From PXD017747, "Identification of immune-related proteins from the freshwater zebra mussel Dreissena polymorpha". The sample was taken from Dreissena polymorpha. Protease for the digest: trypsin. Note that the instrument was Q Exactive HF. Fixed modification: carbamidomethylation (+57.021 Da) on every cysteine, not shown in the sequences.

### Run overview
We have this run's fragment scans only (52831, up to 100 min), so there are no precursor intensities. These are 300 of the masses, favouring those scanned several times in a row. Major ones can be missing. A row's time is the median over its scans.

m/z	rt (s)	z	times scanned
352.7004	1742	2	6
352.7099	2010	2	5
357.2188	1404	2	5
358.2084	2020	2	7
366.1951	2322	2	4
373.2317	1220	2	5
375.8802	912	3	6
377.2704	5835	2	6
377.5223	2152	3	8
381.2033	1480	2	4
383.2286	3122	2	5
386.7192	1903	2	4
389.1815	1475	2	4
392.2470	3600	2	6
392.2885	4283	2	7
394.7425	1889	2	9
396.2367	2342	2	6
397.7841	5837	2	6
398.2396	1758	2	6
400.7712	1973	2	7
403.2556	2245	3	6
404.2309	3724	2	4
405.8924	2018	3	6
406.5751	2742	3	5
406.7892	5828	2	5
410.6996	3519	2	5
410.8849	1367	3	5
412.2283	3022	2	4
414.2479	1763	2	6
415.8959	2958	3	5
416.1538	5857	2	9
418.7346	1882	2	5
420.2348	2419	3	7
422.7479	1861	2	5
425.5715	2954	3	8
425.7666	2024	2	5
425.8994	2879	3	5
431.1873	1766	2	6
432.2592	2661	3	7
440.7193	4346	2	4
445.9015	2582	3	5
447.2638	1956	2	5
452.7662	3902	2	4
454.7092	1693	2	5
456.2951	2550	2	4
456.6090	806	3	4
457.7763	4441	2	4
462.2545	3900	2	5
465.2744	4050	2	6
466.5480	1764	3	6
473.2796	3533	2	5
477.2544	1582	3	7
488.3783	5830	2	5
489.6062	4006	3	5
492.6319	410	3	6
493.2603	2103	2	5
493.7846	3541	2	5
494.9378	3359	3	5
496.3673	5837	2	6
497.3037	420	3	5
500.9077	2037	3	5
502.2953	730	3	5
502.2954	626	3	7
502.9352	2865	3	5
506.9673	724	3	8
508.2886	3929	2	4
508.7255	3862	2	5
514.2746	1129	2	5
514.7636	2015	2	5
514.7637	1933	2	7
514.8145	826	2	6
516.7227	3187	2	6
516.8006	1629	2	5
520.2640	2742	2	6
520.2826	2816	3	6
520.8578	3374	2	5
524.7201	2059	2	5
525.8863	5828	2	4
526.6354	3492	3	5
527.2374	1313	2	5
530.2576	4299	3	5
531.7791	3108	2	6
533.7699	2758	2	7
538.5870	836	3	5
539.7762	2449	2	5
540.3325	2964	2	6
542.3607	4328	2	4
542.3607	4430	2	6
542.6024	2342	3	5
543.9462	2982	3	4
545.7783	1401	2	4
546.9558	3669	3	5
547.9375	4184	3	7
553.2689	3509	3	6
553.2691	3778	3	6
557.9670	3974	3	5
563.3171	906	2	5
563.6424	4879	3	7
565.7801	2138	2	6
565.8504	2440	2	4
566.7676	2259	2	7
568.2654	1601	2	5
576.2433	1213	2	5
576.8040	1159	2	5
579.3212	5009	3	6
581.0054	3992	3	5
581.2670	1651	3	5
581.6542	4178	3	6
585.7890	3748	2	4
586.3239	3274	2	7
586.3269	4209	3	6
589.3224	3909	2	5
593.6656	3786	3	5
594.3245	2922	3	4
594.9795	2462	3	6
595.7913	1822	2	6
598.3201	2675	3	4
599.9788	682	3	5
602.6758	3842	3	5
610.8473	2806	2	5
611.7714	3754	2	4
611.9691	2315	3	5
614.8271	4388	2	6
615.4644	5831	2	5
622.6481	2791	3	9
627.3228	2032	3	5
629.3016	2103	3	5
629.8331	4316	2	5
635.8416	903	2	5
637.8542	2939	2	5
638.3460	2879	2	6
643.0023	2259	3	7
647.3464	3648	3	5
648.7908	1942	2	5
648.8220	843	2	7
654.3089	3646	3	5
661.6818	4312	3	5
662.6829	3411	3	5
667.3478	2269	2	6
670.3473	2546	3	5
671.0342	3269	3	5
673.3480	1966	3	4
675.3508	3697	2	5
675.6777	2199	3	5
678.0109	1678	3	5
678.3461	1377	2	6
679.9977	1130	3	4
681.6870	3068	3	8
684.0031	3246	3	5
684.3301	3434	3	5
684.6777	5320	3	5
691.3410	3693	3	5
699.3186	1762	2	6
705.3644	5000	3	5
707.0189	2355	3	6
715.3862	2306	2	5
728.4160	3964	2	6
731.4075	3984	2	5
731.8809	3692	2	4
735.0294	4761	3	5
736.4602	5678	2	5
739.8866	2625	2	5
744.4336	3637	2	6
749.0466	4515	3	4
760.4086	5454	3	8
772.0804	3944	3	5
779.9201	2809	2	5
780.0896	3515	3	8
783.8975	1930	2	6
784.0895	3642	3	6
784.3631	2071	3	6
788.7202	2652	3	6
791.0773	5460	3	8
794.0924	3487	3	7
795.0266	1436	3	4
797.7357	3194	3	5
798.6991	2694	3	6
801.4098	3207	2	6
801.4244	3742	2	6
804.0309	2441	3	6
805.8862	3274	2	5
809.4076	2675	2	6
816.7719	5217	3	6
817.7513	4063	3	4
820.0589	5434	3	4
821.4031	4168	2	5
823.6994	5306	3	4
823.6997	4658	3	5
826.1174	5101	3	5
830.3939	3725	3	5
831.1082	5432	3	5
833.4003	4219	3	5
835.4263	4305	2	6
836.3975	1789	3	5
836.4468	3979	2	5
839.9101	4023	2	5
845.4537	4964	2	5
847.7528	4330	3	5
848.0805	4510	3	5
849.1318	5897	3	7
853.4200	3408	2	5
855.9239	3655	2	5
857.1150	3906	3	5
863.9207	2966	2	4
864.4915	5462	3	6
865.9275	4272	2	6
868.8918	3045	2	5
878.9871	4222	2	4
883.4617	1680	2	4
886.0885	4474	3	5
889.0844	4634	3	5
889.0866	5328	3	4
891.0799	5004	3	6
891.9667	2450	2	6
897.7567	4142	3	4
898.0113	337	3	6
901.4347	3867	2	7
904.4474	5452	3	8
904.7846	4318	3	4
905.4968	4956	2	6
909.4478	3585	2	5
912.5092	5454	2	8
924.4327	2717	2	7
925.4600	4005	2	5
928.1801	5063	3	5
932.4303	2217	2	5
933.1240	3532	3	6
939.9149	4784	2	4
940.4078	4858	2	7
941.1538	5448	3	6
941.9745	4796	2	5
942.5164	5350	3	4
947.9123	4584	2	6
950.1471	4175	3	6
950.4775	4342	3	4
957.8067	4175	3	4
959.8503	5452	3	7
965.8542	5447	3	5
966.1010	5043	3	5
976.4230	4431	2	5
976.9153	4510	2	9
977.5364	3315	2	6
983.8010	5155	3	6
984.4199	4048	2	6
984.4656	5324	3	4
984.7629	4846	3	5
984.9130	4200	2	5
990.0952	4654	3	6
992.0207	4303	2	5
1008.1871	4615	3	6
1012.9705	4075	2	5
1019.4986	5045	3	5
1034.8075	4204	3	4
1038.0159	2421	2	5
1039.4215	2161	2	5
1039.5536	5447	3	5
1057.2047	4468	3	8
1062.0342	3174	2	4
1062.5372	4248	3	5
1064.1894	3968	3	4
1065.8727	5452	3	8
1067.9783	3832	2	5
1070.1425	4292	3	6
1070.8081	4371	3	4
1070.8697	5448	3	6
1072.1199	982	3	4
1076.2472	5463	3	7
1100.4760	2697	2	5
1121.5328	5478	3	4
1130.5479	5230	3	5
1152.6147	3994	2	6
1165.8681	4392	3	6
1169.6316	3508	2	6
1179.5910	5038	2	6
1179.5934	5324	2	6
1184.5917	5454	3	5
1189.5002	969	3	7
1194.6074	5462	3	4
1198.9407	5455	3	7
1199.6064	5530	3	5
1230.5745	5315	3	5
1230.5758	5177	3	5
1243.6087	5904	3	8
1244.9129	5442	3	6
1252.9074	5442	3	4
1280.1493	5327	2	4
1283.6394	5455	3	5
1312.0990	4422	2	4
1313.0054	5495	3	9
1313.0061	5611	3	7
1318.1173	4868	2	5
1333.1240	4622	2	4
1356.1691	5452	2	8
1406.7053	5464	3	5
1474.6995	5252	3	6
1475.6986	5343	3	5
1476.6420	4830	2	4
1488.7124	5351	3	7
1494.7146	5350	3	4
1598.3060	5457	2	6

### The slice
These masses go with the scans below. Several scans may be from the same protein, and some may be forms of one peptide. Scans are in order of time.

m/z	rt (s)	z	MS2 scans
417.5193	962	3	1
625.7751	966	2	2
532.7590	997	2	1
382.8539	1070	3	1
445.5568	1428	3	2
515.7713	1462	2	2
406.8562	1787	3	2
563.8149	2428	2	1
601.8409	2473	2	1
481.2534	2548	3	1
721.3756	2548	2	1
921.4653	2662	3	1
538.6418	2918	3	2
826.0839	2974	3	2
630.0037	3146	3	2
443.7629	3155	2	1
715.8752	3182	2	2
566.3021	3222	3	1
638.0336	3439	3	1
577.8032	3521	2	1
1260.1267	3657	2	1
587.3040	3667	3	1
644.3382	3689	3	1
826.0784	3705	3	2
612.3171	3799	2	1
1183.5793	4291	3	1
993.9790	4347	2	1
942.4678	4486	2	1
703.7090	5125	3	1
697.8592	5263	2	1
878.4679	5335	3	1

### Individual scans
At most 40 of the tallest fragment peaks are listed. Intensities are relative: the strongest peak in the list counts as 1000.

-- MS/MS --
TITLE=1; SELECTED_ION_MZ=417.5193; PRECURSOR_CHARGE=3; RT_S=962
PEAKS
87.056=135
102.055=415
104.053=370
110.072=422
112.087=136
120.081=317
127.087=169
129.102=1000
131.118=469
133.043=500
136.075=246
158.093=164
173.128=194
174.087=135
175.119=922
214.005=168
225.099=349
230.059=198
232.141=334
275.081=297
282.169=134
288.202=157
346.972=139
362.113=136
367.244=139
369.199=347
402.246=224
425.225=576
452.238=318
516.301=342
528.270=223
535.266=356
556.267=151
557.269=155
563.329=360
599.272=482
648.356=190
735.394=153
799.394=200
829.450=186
Rank 1: ICNSLM(ox)M(ox)HGR
Match probability: 0.90
Ion assignments:
175.119	y1
232.141	y2
369.199	y3
158.093	y1-NH3
452.238	y4-CH4SO
599.272	y5-CH4SO
799.394	y7-CH4SO
362.113	internal CNS
87.056	N immonium
104.053	M immonium
110.072	H immonium
112.087	R-NH3 immonium
133.043	C(cam) immonium

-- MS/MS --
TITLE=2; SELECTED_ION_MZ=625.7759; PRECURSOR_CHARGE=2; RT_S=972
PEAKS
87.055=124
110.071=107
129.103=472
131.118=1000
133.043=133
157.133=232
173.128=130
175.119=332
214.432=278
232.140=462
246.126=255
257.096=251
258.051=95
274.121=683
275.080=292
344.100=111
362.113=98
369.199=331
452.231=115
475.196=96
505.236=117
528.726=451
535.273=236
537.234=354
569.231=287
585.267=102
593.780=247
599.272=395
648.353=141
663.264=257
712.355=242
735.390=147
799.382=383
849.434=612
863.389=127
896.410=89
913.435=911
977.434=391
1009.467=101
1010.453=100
Same neutral mass as scan 1, in a different charge state and at about the same time. Shared peaks include scan 1's y1, y2 and y3.
Rank 1: ICNSLM(ox)M(ox)HGR
Match probability: 0.99
Ion assignments:
175.119	y1
232.140	y2
369.199	y3
663.264	y5
863.389	y7
977.434	y8
569.231	y9²⁺
274.121	b2
475.196	b4
599.272	y5-CH4SO
712.355	y6-CH4SO
799.382	y7-CH4SO
913.435	y8-CH4SO
537.234	y9-CH4SO²⁺
246.126	a2
344.100	internal CNS-H2O
362.113	internal CNS
87.055	N immonium
110.071	H immonium
133.043	C(cam) immonium

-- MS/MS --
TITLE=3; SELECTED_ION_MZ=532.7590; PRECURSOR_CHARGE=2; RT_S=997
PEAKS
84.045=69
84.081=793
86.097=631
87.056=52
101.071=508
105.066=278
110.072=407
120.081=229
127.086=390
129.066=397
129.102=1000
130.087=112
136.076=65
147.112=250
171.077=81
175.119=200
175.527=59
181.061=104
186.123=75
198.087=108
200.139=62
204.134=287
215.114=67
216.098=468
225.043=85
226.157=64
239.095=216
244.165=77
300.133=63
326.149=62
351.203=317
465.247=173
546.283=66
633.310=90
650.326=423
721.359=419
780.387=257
Rank 1: GASQAGQNFGK
Match probability: 0.99
Ion assignments:
147.112	y1
204.134	y2
351.203	y3
465.247	y4
650.326	y6
721.359	y7
129.066	b2
216.098	b3
129.102	y1-H2O
130.087	y1-NH3
186.123	y2-H2O
198.087	b3-H2O
326.149	b4-H2O
101.071	a2
300.133	internal GQN
84.045	Q-NH3 immonium
84.081	K-NH3 immonium
87.056	N immonium
120.081	F immonium

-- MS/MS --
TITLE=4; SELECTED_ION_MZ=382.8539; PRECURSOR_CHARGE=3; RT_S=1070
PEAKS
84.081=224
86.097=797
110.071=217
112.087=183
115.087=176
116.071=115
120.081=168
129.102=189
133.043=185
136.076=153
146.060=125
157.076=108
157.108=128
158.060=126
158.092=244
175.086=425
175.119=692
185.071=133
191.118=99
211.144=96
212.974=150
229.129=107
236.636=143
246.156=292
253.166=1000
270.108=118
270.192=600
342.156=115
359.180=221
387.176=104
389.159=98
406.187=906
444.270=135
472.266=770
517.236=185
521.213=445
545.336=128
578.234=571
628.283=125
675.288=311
Rank 1: unknown

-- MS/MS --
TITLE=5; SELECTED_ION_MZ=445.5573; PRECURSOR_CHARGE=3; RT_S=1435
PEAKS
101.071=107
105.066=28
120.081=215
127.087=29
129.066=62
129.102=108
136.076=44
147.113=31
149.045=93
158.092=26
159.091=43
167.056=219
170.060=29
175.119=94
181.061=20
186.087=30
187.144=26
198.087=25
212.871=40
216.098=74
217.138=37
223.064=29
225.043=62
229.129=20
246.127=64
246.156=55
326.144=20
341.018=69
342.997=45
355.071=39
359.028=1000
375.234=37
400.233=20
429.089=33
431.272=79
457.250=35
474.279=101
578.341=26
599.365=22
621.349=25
Compared with scan 3, the neutral mass is about 270.15 Da heavier. Recurring here: scan 3's b2 and b3. Moved by the same mass: scan 3's y2 to 474.279 (y4 here), y3 to 621.349 (y5 here).
Rank 1: GASQAGQNFGK(carb)AR
Match probability: 0.90
Ion assignments:
175.119	y1
246.156	y2
474.279	y4
621.349	y5
129.066	b2
216.098	b3
158.092	y1-NH3
229.129	y2-NH3
400.233	y3-NH3
457.250	y4-NH3
198.087	b3-H2O
326.144	b4-H2O
101.071	a2
120.081	F immonium

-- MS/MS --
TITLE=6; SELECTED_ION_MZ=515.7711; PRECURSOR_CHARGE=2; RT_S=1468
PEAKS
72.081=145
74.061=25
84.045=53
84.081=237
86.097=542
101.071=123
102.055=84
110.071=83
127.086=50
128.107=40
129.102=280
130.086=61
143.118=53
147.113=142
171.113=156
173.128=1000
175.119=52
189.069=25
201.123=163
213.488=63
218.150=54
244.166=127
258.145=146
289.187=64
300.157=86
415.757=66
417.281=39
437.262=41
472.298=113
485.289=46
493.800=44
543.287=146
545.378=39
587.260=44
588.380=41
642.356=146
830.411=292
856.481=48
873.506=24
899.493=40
Rank 1: no peptide assigned

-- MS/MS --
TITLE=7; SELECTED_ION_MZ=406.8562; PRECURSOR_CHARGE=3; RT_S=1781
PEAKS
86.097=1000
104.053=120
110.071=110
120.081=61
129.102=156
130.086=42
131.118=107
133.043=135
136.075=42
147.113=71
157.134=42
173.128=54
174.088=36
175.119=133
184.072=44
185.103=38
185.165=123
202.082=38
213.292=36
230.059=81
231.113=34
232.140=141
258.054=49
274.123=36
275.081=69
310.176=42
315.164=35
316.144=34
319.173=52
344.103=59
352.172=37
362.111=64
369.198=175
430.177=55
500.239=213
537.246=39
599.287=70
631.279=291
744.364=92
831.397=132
Against scan 1, the neutral mass is about 31.99 Da lighter. Shared peaks include scan 1's y1, y2 and y3.
Rank 1: ICNSLMMHGR
Match probability: 0.99
Ion assignments:
175.119	y1
232.140	y2
369.198	y3
185.103	y3²⁺
500.239	y4
631.279	y5
316.144	y5²⁺
744.364	y6
831.397	y7
274.123	b2
352.172	y3-NH3
174.088	internal NS-CO
184.072	internal NS-H2O
202.082	internal NS
275.081	internal CN
315.164	internal NSL
344.103	internal CNS-H2O
362.111	internal CNS
86.097	L/I immonium
104.053	M immonium
110.071	H immonium
133.043	C(cam) immonium

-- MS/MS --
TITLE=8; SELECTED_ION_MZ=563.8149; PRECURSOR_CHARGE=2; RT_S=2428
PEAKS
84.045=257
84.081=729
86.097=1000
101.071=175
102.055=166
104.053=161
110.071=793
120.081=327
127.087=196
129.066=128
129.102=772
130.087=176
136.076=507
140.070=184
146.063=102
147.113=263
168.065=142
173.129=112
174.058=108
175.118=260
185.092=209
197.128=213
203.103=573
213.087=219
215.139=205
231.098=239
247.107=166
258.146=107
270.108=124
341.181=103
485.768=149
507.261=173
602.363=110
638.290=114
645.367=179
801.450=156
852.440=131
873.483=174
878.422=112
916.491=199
Rank 1: IPDGVEAK(carb)VR
Match probability: 0.35
Ion assignments:
175.118	y1
645.367	y5
801.450	y7
916.491	y8
84.045	E-H2O immonium
86.097	L/I immonium
102.055	E immonium

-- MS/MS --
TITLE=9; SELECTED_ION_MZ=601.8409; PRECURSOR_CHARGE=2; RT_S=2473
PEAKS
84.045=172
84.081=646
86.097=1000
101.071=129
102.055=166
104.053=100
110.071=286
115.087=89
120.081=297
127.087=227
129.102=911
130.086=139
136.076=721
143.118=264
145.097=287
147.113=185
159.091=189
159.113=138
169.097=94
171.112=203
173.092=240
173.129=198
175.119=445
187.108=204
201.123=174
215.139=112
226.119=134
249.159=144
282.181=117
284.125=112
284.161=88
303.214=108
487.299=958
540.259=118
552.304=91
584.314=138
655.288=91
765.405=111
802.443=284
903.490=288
Rank 1: VSLTSLDPSKR
Match probability: 0.99
Ion assignments:
175.119	y1
303.214	y2
487.299	y4
802.443	y7
903.490	y8
552.304	y10²⁺
187.108	b2
584.314	y5-H2O
169.097	b2-H2O
282.181	b3-H2O
159.113	a2
84.081	K-NH3 immonium
86.097	L/I immonium

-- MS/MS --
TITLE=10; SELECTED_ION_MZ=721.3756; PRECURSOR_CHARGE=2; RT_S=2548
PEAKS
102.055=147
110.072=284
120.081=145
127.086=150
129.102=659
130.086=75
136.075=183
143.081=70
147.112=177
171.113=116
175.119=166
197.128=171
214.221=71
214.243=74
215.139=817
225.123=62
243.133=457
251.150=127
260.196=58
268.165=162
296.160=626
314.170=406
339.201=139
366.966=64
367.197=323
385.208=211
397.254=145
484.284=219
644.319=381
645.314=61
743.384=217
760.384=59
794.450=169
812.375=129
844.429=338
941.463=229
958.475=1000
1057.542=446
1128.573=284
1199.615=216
Rank 1: ELAAVNTVCSHIK
Match probability: 0.99
Ion assignments:
147.112	y1
260.196	y2
397.254	y3
644.319	y5
743.384	y6
844.429	y7
1057.542	y9
1128.573	y10
1199.615	y11
243.133	b2
314.170	b3
385.208	b4
129.102	y1-H2O
130.086	y1-NH3
225.123	b2-H2O
296.160	b3-H2O
367.197	b4-H2O
102.055	a1
215.139	a2
143.081	internal AA
171.113	internal AV
251.150	internal HI
110.072	H immonium

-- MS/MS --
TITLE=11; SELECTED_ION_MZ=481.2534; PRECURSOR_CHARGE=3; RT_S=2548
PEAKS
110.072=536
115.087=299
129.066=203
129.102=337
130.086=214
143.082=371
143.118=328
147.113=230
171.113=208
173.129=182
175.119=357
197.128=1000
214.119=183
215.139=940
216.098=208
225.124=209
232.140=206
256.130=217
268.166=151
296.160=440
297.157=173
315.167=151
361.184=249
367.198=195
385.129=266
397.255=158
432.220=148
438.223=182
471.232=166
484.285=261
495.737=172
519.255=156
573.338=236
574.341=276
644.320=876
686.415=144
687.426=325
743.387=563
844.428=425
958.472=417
The same neutral mass as scan 10, in a different charge state and at about the same time. Shared peaks include scan 10's y1, y3, y5, y6 and y7.
Rank 1: ELAAVNTVCSHIK
Match probability: 0.99
Ion assignments:
147.113	y1
397.255	y3
644.320	y5
743.387	y6
844.428	y7
484.285	b5
958.472	b9
129.102	y1-H2O
130.086	y1-NH3
471.232	y8-NH3²⁺
225.124	b2-H2O
296.160	b3-H2O
367.198	b4-H2O
215.139	a2
115.087	internal AA-CO
143.082	internal AA
143.118	internal AV-CO
171.113	internal AV
214.119	internal VN
216.098	internal NT
297.157	internal VNT-H2O
315.167	internal VNT
385.129	internal CSH
110.072	H immonium

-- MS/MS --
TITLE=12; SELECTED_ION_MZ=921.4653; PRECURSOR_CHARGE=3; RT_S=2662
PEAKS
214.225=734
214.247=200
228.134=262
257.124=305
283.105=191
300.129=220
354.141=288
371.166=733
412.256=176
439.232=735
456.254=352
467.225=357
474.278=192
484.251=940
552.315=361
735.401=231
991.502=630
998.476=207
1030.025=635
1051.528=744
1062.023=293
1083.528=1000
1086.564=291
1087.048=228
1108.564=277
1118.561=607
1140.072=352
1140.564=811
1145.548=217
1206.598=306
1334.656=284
Rank 1: AGQNIIGLQM(ox)GSNKGASQAGQNFGK(carb)AR
Match probability: 0.35
Ion assignments:
474.278	y4
991.502	y9
1206.598	y11
1334.656	y13
998.476	y19²⁺
1083.528	y21²⁺
1140.072	y22²⁺
257.124	b3
371.166	b4
484.251	b5
1051.528	y21-CH4SO²⁺
354.141	b4-NH3
467.225	b5-NH3
456.254	a5
228.134	internal NI
300.129	internal GQN
412.256	internal IGLQ
1140.564	y22²⁺ iso1

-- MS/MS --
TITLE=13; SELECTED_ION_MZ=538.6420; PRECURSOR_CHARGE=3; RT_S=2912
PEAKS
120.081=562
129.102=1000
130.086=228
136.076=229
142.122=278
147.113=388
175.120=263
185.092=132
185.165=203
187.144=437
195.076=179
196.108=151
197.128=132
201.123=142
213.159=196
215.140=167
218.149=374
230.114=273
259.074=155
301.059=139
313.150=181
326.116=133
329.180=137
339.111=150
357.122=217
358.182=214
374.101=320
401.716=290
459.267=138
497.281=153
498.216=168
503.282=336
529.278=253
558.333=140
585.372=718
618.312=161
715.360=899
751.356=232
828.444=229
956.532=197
Rank 1: LTTQTIKIPDGVEAK
Match probability: 0.99
Ion assignments:
147.113	y1
218.149	y2
503.282	y5
618.312	y6
715.360	y7
358.182	y7²⁺
828.444	y8
956.532	y9
215.140	b2
129.102	y1-H2O
130.086	y1-NH3
201.123	y2-NH3
329.180	y3-H2O
197.128	b2-H2O
187.144	a2
498.216	internal PDGVE

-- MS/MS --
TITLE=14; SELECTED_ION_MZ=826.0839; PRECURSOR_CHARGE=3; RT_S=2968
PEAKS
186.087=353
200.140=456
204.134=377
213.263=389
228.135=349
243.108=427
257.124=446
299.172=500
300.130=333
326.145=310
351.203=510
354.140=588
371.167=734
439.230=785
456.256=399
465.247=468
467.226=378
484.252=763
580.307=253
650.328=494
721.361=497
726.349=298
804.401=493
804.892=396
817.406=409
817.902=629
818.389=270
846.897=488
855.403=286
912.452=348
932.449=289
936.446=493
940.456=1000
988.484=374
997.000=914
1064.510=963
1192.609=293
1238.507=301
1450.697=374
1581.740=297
Against scan 3, the neutral mass is about 1411.73 Da heavier. The peaks in common include that scan's y2, y3, y4, y6 and y7.
Rank 1: AGQNIIGLQMGSNKGASQAGQNFGK
Match probability: 0.99
Ion assignments:
204.134	y2
351.203	y3
465.247	y4
650.328	y6
721.361	y7
936.446	y9
1064.510	y11
1192.609	y12
1450.697	y15
1581.740	y16
855.403	y17²⁺
940.456	y19²⁺
997.000	y20²⁺
257.124	b3
371.167	b4
484.252	b5
846.897	y17-NH3²⁺
988.484	y20-NH3²⁺
354.140	b4-NH3
467.226	b5-NH3
580.307	b6-NH3
456.256	a5
186.087	internal GQ
200.140	internal NI-CO
228.135	internal NI
243.108	internal QN
299.172	internal GLQ
300.130	internal GQN

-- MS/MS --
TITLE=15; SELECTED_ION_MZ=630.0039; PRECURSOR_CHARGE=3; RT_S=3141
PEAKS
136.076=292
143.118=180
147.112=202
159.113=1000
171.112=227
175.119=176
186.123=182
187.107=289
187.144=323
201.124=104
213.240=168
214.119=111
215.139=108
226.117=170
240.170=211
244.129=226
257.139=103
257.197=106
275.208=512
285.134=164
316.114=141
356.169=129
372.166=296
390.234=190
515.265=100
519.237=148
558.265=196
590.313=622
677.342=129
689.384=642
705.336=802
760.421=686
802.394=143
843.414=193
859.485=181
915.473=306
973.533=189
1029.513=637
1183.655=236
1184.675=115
Rank 1: SVYAHFPINVAVAEDKK
Match probability: 0.99
Ion assignments:
147.112	y1
275.208	y2
390.234	y3
590.313	y5
689.384	y6
760.421	y7
859.485	y8
973.533	y9
1183.655	y11
187.107	b2
558.265	b5
705.336	b6
802.394	b7
915.473	b8
1029.513	b9
515.265	b9²⁺
257.197	y2-H2O
159.113	a2
677.342	a6
143.118	internal VA-CO
171.112	internal VA
186.123	internal NV-CO
214.119	internal NV
244.129	internal DK
257.139	internal HF-CO
285.134	internal HF
316.114	internal AED
356.169	internal AHF
372.166	internal YAH
519.237	internal YAHF
136.076	Y immonium

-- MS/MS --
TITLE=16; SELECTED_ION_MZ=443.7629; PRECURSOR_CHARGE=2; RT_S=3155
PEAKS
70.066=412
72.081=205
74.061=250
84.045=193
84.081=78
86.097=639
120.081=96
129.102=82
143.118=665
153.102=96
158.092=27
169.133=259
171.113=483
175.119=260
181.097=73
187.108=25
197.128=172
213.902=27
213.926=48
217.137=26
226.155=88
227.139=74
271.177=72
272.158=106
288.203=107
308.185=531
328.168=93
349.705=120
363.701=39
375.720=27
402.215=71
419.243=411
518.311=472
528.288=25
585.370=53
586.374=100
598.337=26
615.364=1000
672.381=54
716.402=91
Rank 1: GLTPVMLR
Match probability: 0.99
Ion assignments:
175.119	y1
288.203	y2
419.243	y3
518.311	y4
615.364	y5
308.185	y5²⁺
171.113	b2
272.158	b3
158.092	y1-NH3
271.177	y2-NH3
402.215	y3-NH3
598.337	y5-NH3
349.705	y6-H2O²⁺
153.102	b2-H2O
143.118	a2
169.133	internal PV-CO
197.128	internal PV
328.168	internal PVM
70.066	P immonium
72.081	V immonium
74.061	T immonium
86.097	L/I immonium

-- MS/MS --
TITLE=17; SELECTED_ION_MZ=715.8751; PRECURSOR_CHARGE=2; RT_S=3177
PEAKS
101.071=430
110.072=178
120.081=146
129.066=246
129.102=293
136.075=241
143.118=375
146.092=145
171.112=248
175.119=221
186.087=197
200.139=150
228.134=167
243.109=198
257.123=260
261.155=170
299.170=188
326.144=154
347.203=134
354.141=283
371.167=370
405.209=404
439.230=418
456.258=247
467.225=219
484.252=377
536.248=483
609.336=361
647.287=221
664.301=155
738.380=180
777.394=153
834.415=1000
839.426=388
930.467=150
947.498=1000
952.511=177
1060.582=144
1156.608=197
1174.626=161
Compared with scan 14, this peptide measures about 1045.49 Da lighter. Shared peaks include that scan's b3, b4 and b5. Moved by the same mass: scan 14's y15 to 405.209 (y4 here), y16 to 536.248 (y5 here).
Rank 1: AGQNIIGLQMGSNK
Match probability: 0.99
Ion assignments:
261.155	y2
405.209	y4
536.248	y5
664.301	y6
777.394	y7
834.415	y8
947.498	y9
1060.582	y10
1174.626	y11
129.066	b2
257.123	b3
371.167	b4
484.252	b5
129.102	y1-H2O
647.287	y6-NH3
930.467	y9-NH3
1156.608	y11-H2O
354.141	b4-NH3
467.225	b5-NH3
101.071	a2
456.258	a5
186.087	internal GQ
200.139	internal NI-CO
228.134	internal NI
243.109	internal QN
299.170	internal GLQ
Apparently also in the isolation window: VADPDHDHTGFLTEYVATR, charge 3, m/z 715.34; its peaks: b2 171.112, y1 175.119, y3 347.203, y5 609.336, y6 738.380, y7 839.426, y8 952.511

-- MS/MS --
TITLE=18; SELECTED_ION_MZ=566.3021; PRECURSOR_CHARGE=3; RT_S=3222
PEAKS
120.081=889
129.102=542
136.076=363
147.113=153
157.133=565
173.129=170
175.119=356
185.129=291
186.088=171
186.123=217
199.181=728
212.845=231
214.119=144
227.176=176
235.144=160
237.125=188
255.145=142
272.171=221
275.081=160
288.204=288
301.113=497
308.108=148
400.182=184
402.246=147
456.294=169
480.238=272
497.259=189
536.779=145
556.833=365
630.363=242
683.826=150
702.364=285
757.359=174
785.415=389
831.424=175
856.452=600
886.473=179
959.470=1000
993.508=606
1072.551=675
Rank 1: HVNMLDGVTVNVAAGAK isolated at M+1
Match probability: 0.35
Close rivals: MATLEVTGRRFYPR, 0.05
More than one peptide fits the precursor and some of the fragments.
Ion assignments (first sequence):
147.113	y1
630.363	y7
129.102	y1-H2O
702.364	b14-H2O²⁺

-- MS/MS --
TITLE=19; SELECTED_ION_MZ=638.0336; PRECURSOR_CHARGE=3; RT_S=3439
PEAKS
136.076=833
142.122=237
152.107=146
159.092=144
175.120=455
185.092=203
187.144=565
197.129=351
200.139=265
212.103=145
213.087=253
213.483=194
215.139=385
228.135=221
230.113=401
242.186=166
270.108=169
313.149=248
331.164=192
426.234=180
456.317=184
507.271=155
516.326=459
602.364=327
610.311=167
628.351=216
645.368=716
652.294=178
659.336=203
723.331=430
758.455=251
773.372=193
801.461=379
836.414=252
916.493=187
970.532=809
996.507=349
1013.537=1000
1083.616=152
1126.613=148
Relative to scan 13, this peptide measures about 298.17 Da heavier. The peaks in common include scan 13's b2. Moved by the same mass, divided by the ion's charge: that scan's y2 to 516.326 (y4 here), y5 to 801.461 (y7 here), y6 to 916.493 (y8 here), y7 to 1013.537 (y9 here), y7²⁺ to 507.271 (y9²⁺ here).
Rank 1: LTTQTIKIPDGVEAK(carb)VR
Match probability: 0.90
Ion assignments:
175.120	y1
516.326	y4
645.368	y5
801.461	y7
916.493	y8
1013.537	y9
507.271	y9²⁺
1126.613	y10
215.139	b2
628.351	y5-NH3
996.507	y9-NH3
197.129	b2-H2O
426.234	b4-H2O
187.144	a2
185.092	internal PD-CO
212.103	internal TQ-H2O
213.087	internal PD
230.113	internal TQ
242.186	internal IK
270.108	internal PDG
313.149	internal TTQ-H2O
331.164	internal TTQ
456.317	internal TIKI

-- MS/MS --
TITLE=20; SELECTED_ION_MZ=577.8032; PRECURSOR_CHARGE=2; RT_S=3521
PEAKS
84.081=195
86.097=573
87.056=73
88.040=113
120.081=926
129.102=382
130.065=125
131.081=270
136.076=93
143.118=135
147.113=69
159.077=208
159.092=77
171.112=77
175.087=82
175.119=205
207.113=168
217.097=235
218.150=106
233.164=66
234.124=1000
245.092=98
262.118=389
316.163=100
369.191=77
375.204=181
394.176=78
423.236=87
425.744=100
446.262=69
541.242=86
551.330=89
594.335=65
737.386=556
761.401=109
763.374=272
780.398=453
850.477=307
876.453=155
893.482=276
Rank 1: NFLGEK(carb)FTR
Match probability: 0.85
Ion assignments:
175.119	y1
423.236	y3
594.335	y4
780.398	y6
893.482	y7
262.118	b2
375.204	b3
763.374	y6-NH3
876.453	y7-NH3
245.092	b2-NH3
87.056	a1
234.124	a2
143.118	internal LG-CO
171.112	internal LG
86.097	L/I immonium
120.081	F immonium

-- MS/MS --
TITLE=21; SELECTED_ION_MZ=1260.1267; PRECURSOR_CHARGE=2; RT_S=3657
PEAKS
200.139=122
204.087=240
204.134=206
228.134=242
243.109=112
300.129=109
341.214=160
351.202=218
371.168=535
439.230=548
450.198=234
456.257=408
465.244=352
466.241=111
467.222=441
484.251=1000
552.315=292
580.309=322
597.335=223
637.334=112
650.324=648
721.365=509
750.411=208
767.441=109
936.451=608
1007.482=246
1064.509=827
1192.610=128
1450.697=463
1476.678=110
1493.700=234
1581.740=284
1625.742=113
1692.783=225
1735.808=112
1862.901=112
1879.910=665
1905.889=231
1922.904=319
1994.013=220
Rank 1: not identified

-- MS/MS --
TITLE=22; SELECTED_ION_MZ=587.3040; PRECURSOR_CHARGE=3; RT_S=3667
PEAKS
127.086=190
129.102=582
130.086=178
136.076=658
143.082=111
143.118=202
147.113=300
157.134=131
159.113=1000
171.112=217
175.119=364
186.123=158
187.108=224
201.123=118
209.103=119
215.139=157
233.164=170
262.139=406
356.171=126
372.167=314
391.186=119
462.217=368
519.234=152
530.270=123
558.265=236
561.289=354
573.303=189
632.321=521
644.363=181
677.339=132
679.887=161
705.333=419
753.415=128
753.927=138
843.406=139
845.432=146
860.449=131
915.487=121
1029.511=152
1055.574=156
Compared with scan 15, this peptide measures about 128.10 Da lighter. The peaks in common include scan 15's b2, b5, b6, b9 and y1. Shifted by that mass: that scan's y3 to 262.139 (y2 here), y5 to 462.217 (y4 here), y6 to 561.289 (y5 here), y7 to 632.321 (y6 here), y9 to 845.432 (y8 here).
Rank 1: SVYAHFPINVAVAEDK
Match probability: 0.99
Ion assignments:
147.113	y1
262.139	y2
391.186	y3
462.217	y4
561.289	y5
632.321	y6
845.432	y8
1055.574	y10
187.108	b2
558.265	b5
705.333	b6
1029.511	b9
129.102	y1-H2O
130.086	y1-NH3
159.113	a2
530.270	a5
677.339	a6
143.118	internal VA-CO
171.112	internal VA
209.103	internal AH
356.171	internal AHF
372.167	internal YAH
519.234	internal YAHF
136.076	Y immonium

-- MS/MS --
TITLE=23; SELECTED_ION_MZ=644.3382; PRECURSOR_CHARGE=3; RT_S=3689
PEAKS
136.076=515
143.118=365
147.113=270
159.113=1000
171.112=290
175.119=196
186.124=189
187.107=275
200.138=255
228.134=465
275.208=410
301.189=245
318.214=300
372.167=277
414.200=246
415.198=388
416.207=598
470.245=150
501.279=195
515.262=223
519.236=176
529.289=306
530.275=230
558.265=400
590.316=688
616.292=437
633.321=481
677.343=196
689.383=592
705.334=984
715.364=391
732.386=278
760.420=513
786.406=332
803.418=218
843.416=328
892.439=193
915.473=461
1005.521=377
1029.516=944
Relative to scan 15, this peptide measures about 43.00 Da heavier. Recurring here: that scan's b2, b5, b6, b8, b9, b9²⁺ and y1. Moved by the same mass: scan 15's y2 to 318.214, y5 to 633.321, y6 to 732.386.
Rank 1: SVYAHFPINVAVAEDK(carb)K
Match probability: 0.85
Ion assignments:
147.113	y1
318.214	y2
633.321	y5
732.386	y6
187.107	b2
558.265	b5
705.334	b6
915.473	b8
1029.516	b9
515.262	b9²⁺
301.189	y2-NH3
616.292	y5-NH3
715.364	y6-NH3
786.406	y7-NH3
159.113	a2
530.275	a5
677.343	a6
143.118	internal VA-CO
171.112	internal VA
200.138	internal IN-CO
228.134	internal IN
372.167	internal YAH
519.236	internal YAHF
136.076	Y immonium

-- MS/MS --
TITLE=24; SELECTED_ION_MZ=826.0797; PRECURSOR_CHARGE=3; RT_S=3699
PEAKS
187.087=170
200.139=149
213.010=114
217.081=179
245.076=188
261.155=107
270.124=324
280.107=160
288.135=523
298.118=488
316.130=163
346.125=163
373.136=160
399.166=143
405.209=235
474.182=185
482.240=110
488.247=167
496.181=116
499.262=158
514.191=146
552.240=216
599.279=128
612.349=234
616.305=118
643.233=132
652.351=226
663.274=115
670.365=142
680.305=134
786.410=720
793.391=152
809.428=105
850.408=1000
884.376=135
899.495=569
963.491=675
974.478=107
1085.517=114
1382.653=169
Rank 1: EWTDEQLKAGQNIIGLQM(ox)GSNK
Match probability: 0.90
Ion assignments:
261.155	y2
405.209	y4
552.240	y5
680.305	y6
793.391	y7
850.408	y8
963.491	y9
316.130	b2
488.247	y5-CH4SO
616.305	y6-CH4SO
663.274	y6-NH3
786.410	y8-CH4SO
899.495	y17-H2O²⁺
298.118	b2-H2O
399.166	b3-H2O
514.191	b4-H2O
643.233	b5-H2O
884.376	b7-H2O
1382.653	b12-H2O
288.135	a2
200.139	internal KA
217.081	internal TD
245.076	internal DE
346.125	internal TDE
373.136	internal DEQ
474.182	internal TDEQ

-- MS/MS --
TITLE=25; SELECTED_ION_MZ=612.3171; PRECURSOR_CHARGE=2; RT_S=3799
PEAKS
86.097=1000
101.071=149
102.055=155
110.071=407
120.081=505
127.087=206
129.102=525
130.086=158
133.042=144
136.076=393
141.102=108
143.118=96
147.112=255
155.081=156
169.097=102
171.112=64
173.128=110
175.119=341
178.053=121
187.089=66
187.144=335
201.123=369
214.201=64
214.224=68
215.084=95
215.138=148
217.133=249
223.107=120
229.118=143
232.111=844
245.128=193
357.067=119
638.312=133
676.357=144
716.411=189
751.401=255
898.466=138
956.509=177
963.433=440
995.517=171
Rank 1: VEPFIEFSQK
Match probability: 0.99
Ion assignments:
147.112	y1
638.312	y5
751.401	y6
898.466	y7
995.517	y8
229.118	b2
129.102	y1-H2O
130.086	y1-NH3
201.123	a2
86.097	L/I immonium
101.071	Q immonium
102.055	E immonium
120.081	F immonium

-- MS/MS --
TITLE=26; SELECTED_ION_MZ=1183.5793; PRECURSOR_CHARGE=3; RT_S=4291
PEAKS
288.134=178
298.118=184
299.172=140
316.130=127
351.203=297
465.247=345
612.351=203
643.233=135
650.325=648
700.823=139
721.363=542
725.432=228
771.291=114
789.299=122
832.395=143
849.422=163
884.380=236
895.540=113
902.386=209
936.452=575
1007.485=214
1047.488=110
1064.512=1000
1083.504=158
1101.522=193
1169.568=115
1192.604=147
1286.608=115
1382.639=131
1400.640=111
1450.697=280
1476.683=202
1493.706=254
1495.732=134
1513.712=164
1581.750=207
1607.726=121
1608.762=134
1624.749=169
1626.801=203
Against scan 14, this peptide measures about 1072.49 Da heavier. Shared peaks include scan 14's y3, y4, y6, y7, y9 and y11.
Rank 1: EWTDEQLKAGQNIIGLQMGSNK(carb)GASQAGQNFGK
Match probability: 0.90
Ion assignments:
351.203	y3
465.247	y4
650.325	y6
721.363	y7
849.422	y8
936.452	y9
1007.485	y10
1064.512	y11
1493.706	y15
1624.749	y16
316.130	b2
789.299	b6
902.386	b7
1101.522	b9
1286.608	b11
1400.640	b12
700.823	b12²⁺
1513.712	b13
1626.801	b14
832.395	y8-NH3
1047.488	y11-NH3
1476.683	y15-NH3
1607.726	y16-NH3
298.118	b2-H2O
643.233	b5-H2O
771.291	b6-H2O
884.380	b7-H2O
1083.504	b9-H2O
1382.639	b12-H2O
1495.732	b13-H2O
288.134	a2
299.172	internal GLQ

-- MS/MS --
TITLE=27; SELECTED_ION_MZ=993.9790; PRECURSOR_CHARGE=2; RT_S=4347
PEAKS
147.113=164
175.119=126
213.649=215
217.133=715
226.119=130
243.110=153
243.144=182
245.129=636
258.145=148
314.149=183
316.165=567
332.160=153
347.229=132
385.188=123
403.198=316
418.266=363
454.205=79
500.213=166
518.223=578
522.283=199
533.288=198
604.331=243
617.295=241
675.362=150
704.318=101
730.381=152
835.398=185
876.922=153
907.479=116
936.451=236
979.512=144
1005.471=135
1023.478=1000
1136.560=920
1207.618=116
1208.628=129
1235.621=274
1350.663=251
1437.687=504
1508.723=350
Rank 1: FSPFASDVISTCAADATVK
Match probability: 0.99
Ion assignments:
147.113	y1
347.229	y3
418.266	y4
533.288	y5
604.331	y6
675.362	y7
835.398	y8
936.451	y9
1023.478	y10
1136.560	y11
1235.621	y12
1350.663	y13
1437.687	y14
1508.723	y15
876.922	y17²⁺
332.160	b3
1005.471	y10-H2O
314.149	b3-H2O
217.133	internal PF-CO
245.129	internal PF
316.165	internal PFA
403.198	internal SPFA
518.223	internal PFASD
617.295	internal PFASDV

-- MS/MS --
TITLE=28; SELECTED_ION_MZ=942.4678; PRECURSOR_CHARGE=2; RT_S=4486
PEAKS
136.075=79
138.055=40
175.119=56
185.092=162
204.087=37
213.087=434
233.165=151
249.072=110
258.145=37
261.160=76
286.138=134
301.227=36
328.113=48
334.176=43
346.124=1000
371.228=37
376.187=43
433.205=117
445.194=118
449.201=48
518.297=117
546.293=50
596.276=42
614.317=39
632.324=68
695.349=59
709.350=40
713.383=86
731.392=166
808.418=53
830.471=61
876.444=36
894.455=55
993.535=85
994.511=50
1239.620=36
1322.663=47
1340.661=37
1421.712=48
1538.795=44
Rank 1: FLDGIYVSDKTTVVPDD
Match probability: 0.99
Ion assignments:
249.072	y2
346.124	y3
445.194	y4
261.160	b2
376.187	b3
433.205	b4
546.293	b5
709.350	b6
808.418	b7
1239.620	b11
1340.661	b12
1538.795	b14
328.113	y3-H2O
1322.663	b12-H2O
1421.712	b13-H2O
233.165	a2
518.297	a5
185.092	internal PD-CO
213.087	internal PD
286.138	internal LDG
334.176	internal GIY
449.201	internal DGIY
136.075	Y immonium

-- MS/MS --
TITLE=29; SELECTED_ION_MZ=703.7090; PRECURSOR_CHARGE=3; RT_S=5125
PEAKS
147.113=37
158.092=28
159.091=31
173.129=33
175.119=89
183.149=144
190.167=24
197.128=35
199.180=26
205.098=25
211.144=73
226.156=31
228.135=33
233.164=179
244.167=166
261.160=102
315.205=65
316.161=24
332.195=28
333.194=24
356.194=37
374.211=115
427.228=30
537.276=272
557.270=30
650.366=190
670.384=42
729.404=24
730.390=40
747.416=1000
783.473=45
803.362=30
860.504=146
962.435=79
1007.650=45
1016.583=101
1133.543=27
Rank 1: FIAFDNGGGTLGVLPLGFTGR
Match probability: 0.90
Ion assignments:
175.119	y1
333.194	y3
537.276	y5
650.366	y6
747.416	y7
374.211	y7²⁺
860.504	y8
1016.583	y10
261.160	b2
332.195	b3
158.092	y1-NH3
316.161	y3-NH3
729.404	y7-H2O
730.390	y7-NH3
962.435	b10-H2O
1133.543	b12-NH3
233.164	a2
183.149	internal LP-CO
205.098	internal GF
211.144	internal LP

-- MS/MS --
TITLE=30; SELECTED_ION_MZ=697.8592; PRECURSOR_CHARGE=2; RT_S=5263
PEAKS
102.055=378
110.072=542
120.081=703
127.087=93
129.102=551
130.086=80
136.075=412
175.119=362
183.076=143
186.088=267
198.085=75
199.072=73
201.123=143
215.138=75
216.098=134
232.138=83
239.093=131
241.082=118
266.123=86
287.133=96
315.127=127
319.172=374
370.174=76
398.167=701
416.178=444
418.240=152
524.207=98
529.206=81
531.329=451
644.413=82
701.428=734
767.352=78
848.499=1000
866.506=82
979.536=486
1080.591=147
Rank 1: (ac)-SANTMFGILVSGR
Match probability: 0.99
Ion assignments:
175.119	y1
232.138	y2
319.172	y3
418.240	y4
531.329	y5
644.413	y6
701.428	y7
848.499	y8
979.536	y9
1080.591	y10
315.127	b3
416.178	b4
183.076	b2-H2O
398.167	b4-H2O
529.206	b5-H2O
102.055	a1
287.133	a3
186.088	internal AN
198.085	internal NT-H2O
216.098	internal NT
120.081	F immonium

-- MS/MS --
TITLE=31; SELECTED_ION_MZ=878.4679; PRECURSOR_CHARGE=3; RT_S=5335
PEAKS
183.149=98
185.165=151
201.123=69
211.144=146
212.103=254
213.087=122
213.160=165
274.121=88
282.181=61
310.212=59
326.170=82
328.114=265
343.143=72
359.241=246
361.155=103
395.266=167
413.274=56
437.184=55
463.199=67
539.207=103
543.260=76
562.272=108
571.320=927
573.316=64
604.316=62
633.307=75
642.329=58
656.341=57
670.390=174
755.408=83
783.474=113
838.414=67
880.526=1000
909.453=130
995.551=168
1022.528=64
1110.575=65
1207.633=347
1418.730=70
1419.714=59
Rank 1: VLLSICSLLTDPNPDDPLVPDIAR
Match probability: 0.90
Ion assignments:
359.241	y3
571.320	y5
670.390	y6
783.474	y7
880.526	y8
995.551	y9
1110.575	y10
1207.633	y11
604.316	y11²⁺
1418.730	y13
213.160	b2
413.274	b4
395.266	b4-H2O
755.408	b7-H2O
185.165	a2
183.149	internal PL-CO
201.123	internal LS
211.144	internal PL
212.103	internal PN
213.087	internal DP
274.121	internal IC
310.212	internal PLV
326.170	internal DPL
328.114	internal PDD
343.143	internal SIC-H2O
361.155	internal SIC
539.207	internal PNPDD

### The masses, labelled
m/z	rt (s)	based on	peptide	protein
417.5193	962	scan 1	ICNSLM(ox)M(ox)HGR	Small ribosomal subunit protein uS7 domain-containing protein (A0A9D4F8X7)
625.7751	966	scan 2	ICNSLM(ox)M(ox)HGR	Small ribosomal subunit protein uS7 domain-containing protein (A0A9D4F8X7)
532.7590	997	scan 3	GASQAGQNFGK	Transgelin (A0A9D4CG07)
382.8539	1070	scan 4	unknown	-
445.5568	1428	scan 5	GASQAGQNFGK(carb)AR	Transgelin (A0A9D4CG07)
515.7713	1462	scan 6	unknown	-
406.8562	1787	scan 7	ICNSLMMHGR	Small ribosomal subunit protein uS7 domain-containing protein (A0A9D4F8X7)
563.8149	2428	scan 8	IPDGVEAK(carb)VR (only a guess)	Large ribosomal subunit protein uL6 (A0A9D4LCF1), if the peptide is right
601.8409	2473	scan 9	VSLTSLDPSKR	Coronin (A0A9D4CR63)
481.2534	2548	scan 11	ELAAVNTVCSHIK	Large ribosomal subunit protein uL6 (A0A9D4LCF1)
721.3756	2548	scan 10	ELAAVNTVCSHIK	Large ribosomal subunit protein uL6 (A0A9D4LCF1)
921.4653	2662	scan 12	AGQNIIGLQM(ox)GSNKGASQAGQNFGK(carb)AR (only a guess)	Transgelin (A0A9D4CG07), if the peptide is right
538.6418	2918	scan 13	LTTQTIKIPDGVEAK	Large ribosomal subunit protein uL6 (A0A9D4LCF1)
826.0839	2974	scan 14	AGQNIIGLQMGSNKGASQAGQNFGK	Transgelin (A0A9D4CG07)
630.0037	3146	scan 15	SVYAHFPINVAVAEDKK	Large ribosomal subunit protein uL6 (A0A9D4LCF1)
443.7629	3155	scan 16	GLTPVMLR	Mitochondrial carnitine/acylcarnitine carrier protein (A0A9D4JS36)
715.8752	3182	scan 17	AGQNIIGLQMGSNK	Transgelin (A0A9D4CG07)
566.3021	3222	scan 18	HVNMLDGVTVNVAAGAK isolated at M+1 (only a guess)	Large ribosomal subunit protein uL6 (A0A9D4LCF1), if the peptide is right
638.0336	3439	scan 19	LTTQTIKIPDGVEAK(carb)VR	Large ribosomal subunit protein uL6 (A0A9D4LCF1)
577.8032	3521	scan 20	NFLGEK(carb)FTR	Large ribosomal subunit protein uL6 (A0A9D4LCF1)
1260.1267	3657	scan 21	unknown	-
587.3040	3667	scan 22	SVYAHFPINVAVAEDK	Large ribosomal subunit protein uL6 (A0A9D4LCF1)
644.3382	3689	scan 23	SVYAHFPINVAVAEDK(carb)K	Large ribosomal subunit protein uL6 (A0A9D4LCF1)
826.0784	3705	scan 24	EWTDEQLKAGQNIIGLQM(ox)GSNK	Transgelin (A0A9D4CG07)
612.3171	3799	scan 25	VEPFIEFSQK	Hikeshi-like domain-containing protein (A0A9D4N0U7)
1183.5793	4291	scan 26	EWTDEQLKAGQNIIGLQMGSNK(carb)GASQAGQNFGK	Transgelin (A0A9D4CG07)
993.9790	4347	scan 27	FSPFASDVISTCAADATVK	Coronin (A0A9D4CR63)
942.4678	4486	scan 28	FLDGIYVSDKTTVVPDD	Large ribosomal subunit protein uL6 (A0A9D4LCF1)
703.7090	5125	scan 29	FIAFDNGGGTLGVLPLGFTGR	Coronin (A0A9D4CR63)
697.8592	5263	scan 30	(ac)-SANTMFGILVSGR	Hikeshi-like domain-containing protein (A0A9D4N0U7)
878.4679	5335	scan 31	VLLSICSLLTDPNPDDPLVPDIAR	a variant or close relative of E2 ubiquitin-conjugating enzyme (A0A9D4M7F2)

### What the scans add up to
- Scans 3, 5, 14, 17, 24 and 26: 6 peptides of Transgelin (DPMN_050046, A0A9D4CG07). These scans cover residues 154-188 of its 192 residues. Scan 12 may belong here too.
- Scans 9, 27 and 29: 3 peptides of Coronin (DPMN_056136, A0A9D4CR63). These scans cover residues 46-66, 86-104 and 388-398 of its 429 residues.
- Scans 10, 11, 13, 15, 19, 20, 22, 23 and 28: 7 peptides of Large ribosomal subunit protein uL6 (DPMN_097829, A0A9D4LCF1). These scans cover residues 5-21, 64-76, 92-108, 114-122 and 173-189 of its 189 residues. Scans 8 and 18 may belong here too.
- Scans 25 and 30: 2 peptides of Hikeshi-like domain-containing protein (DPMN_010072, A0A9D4N0U7). These scans cover residues 2-14 and 139-148 of its 201 residues.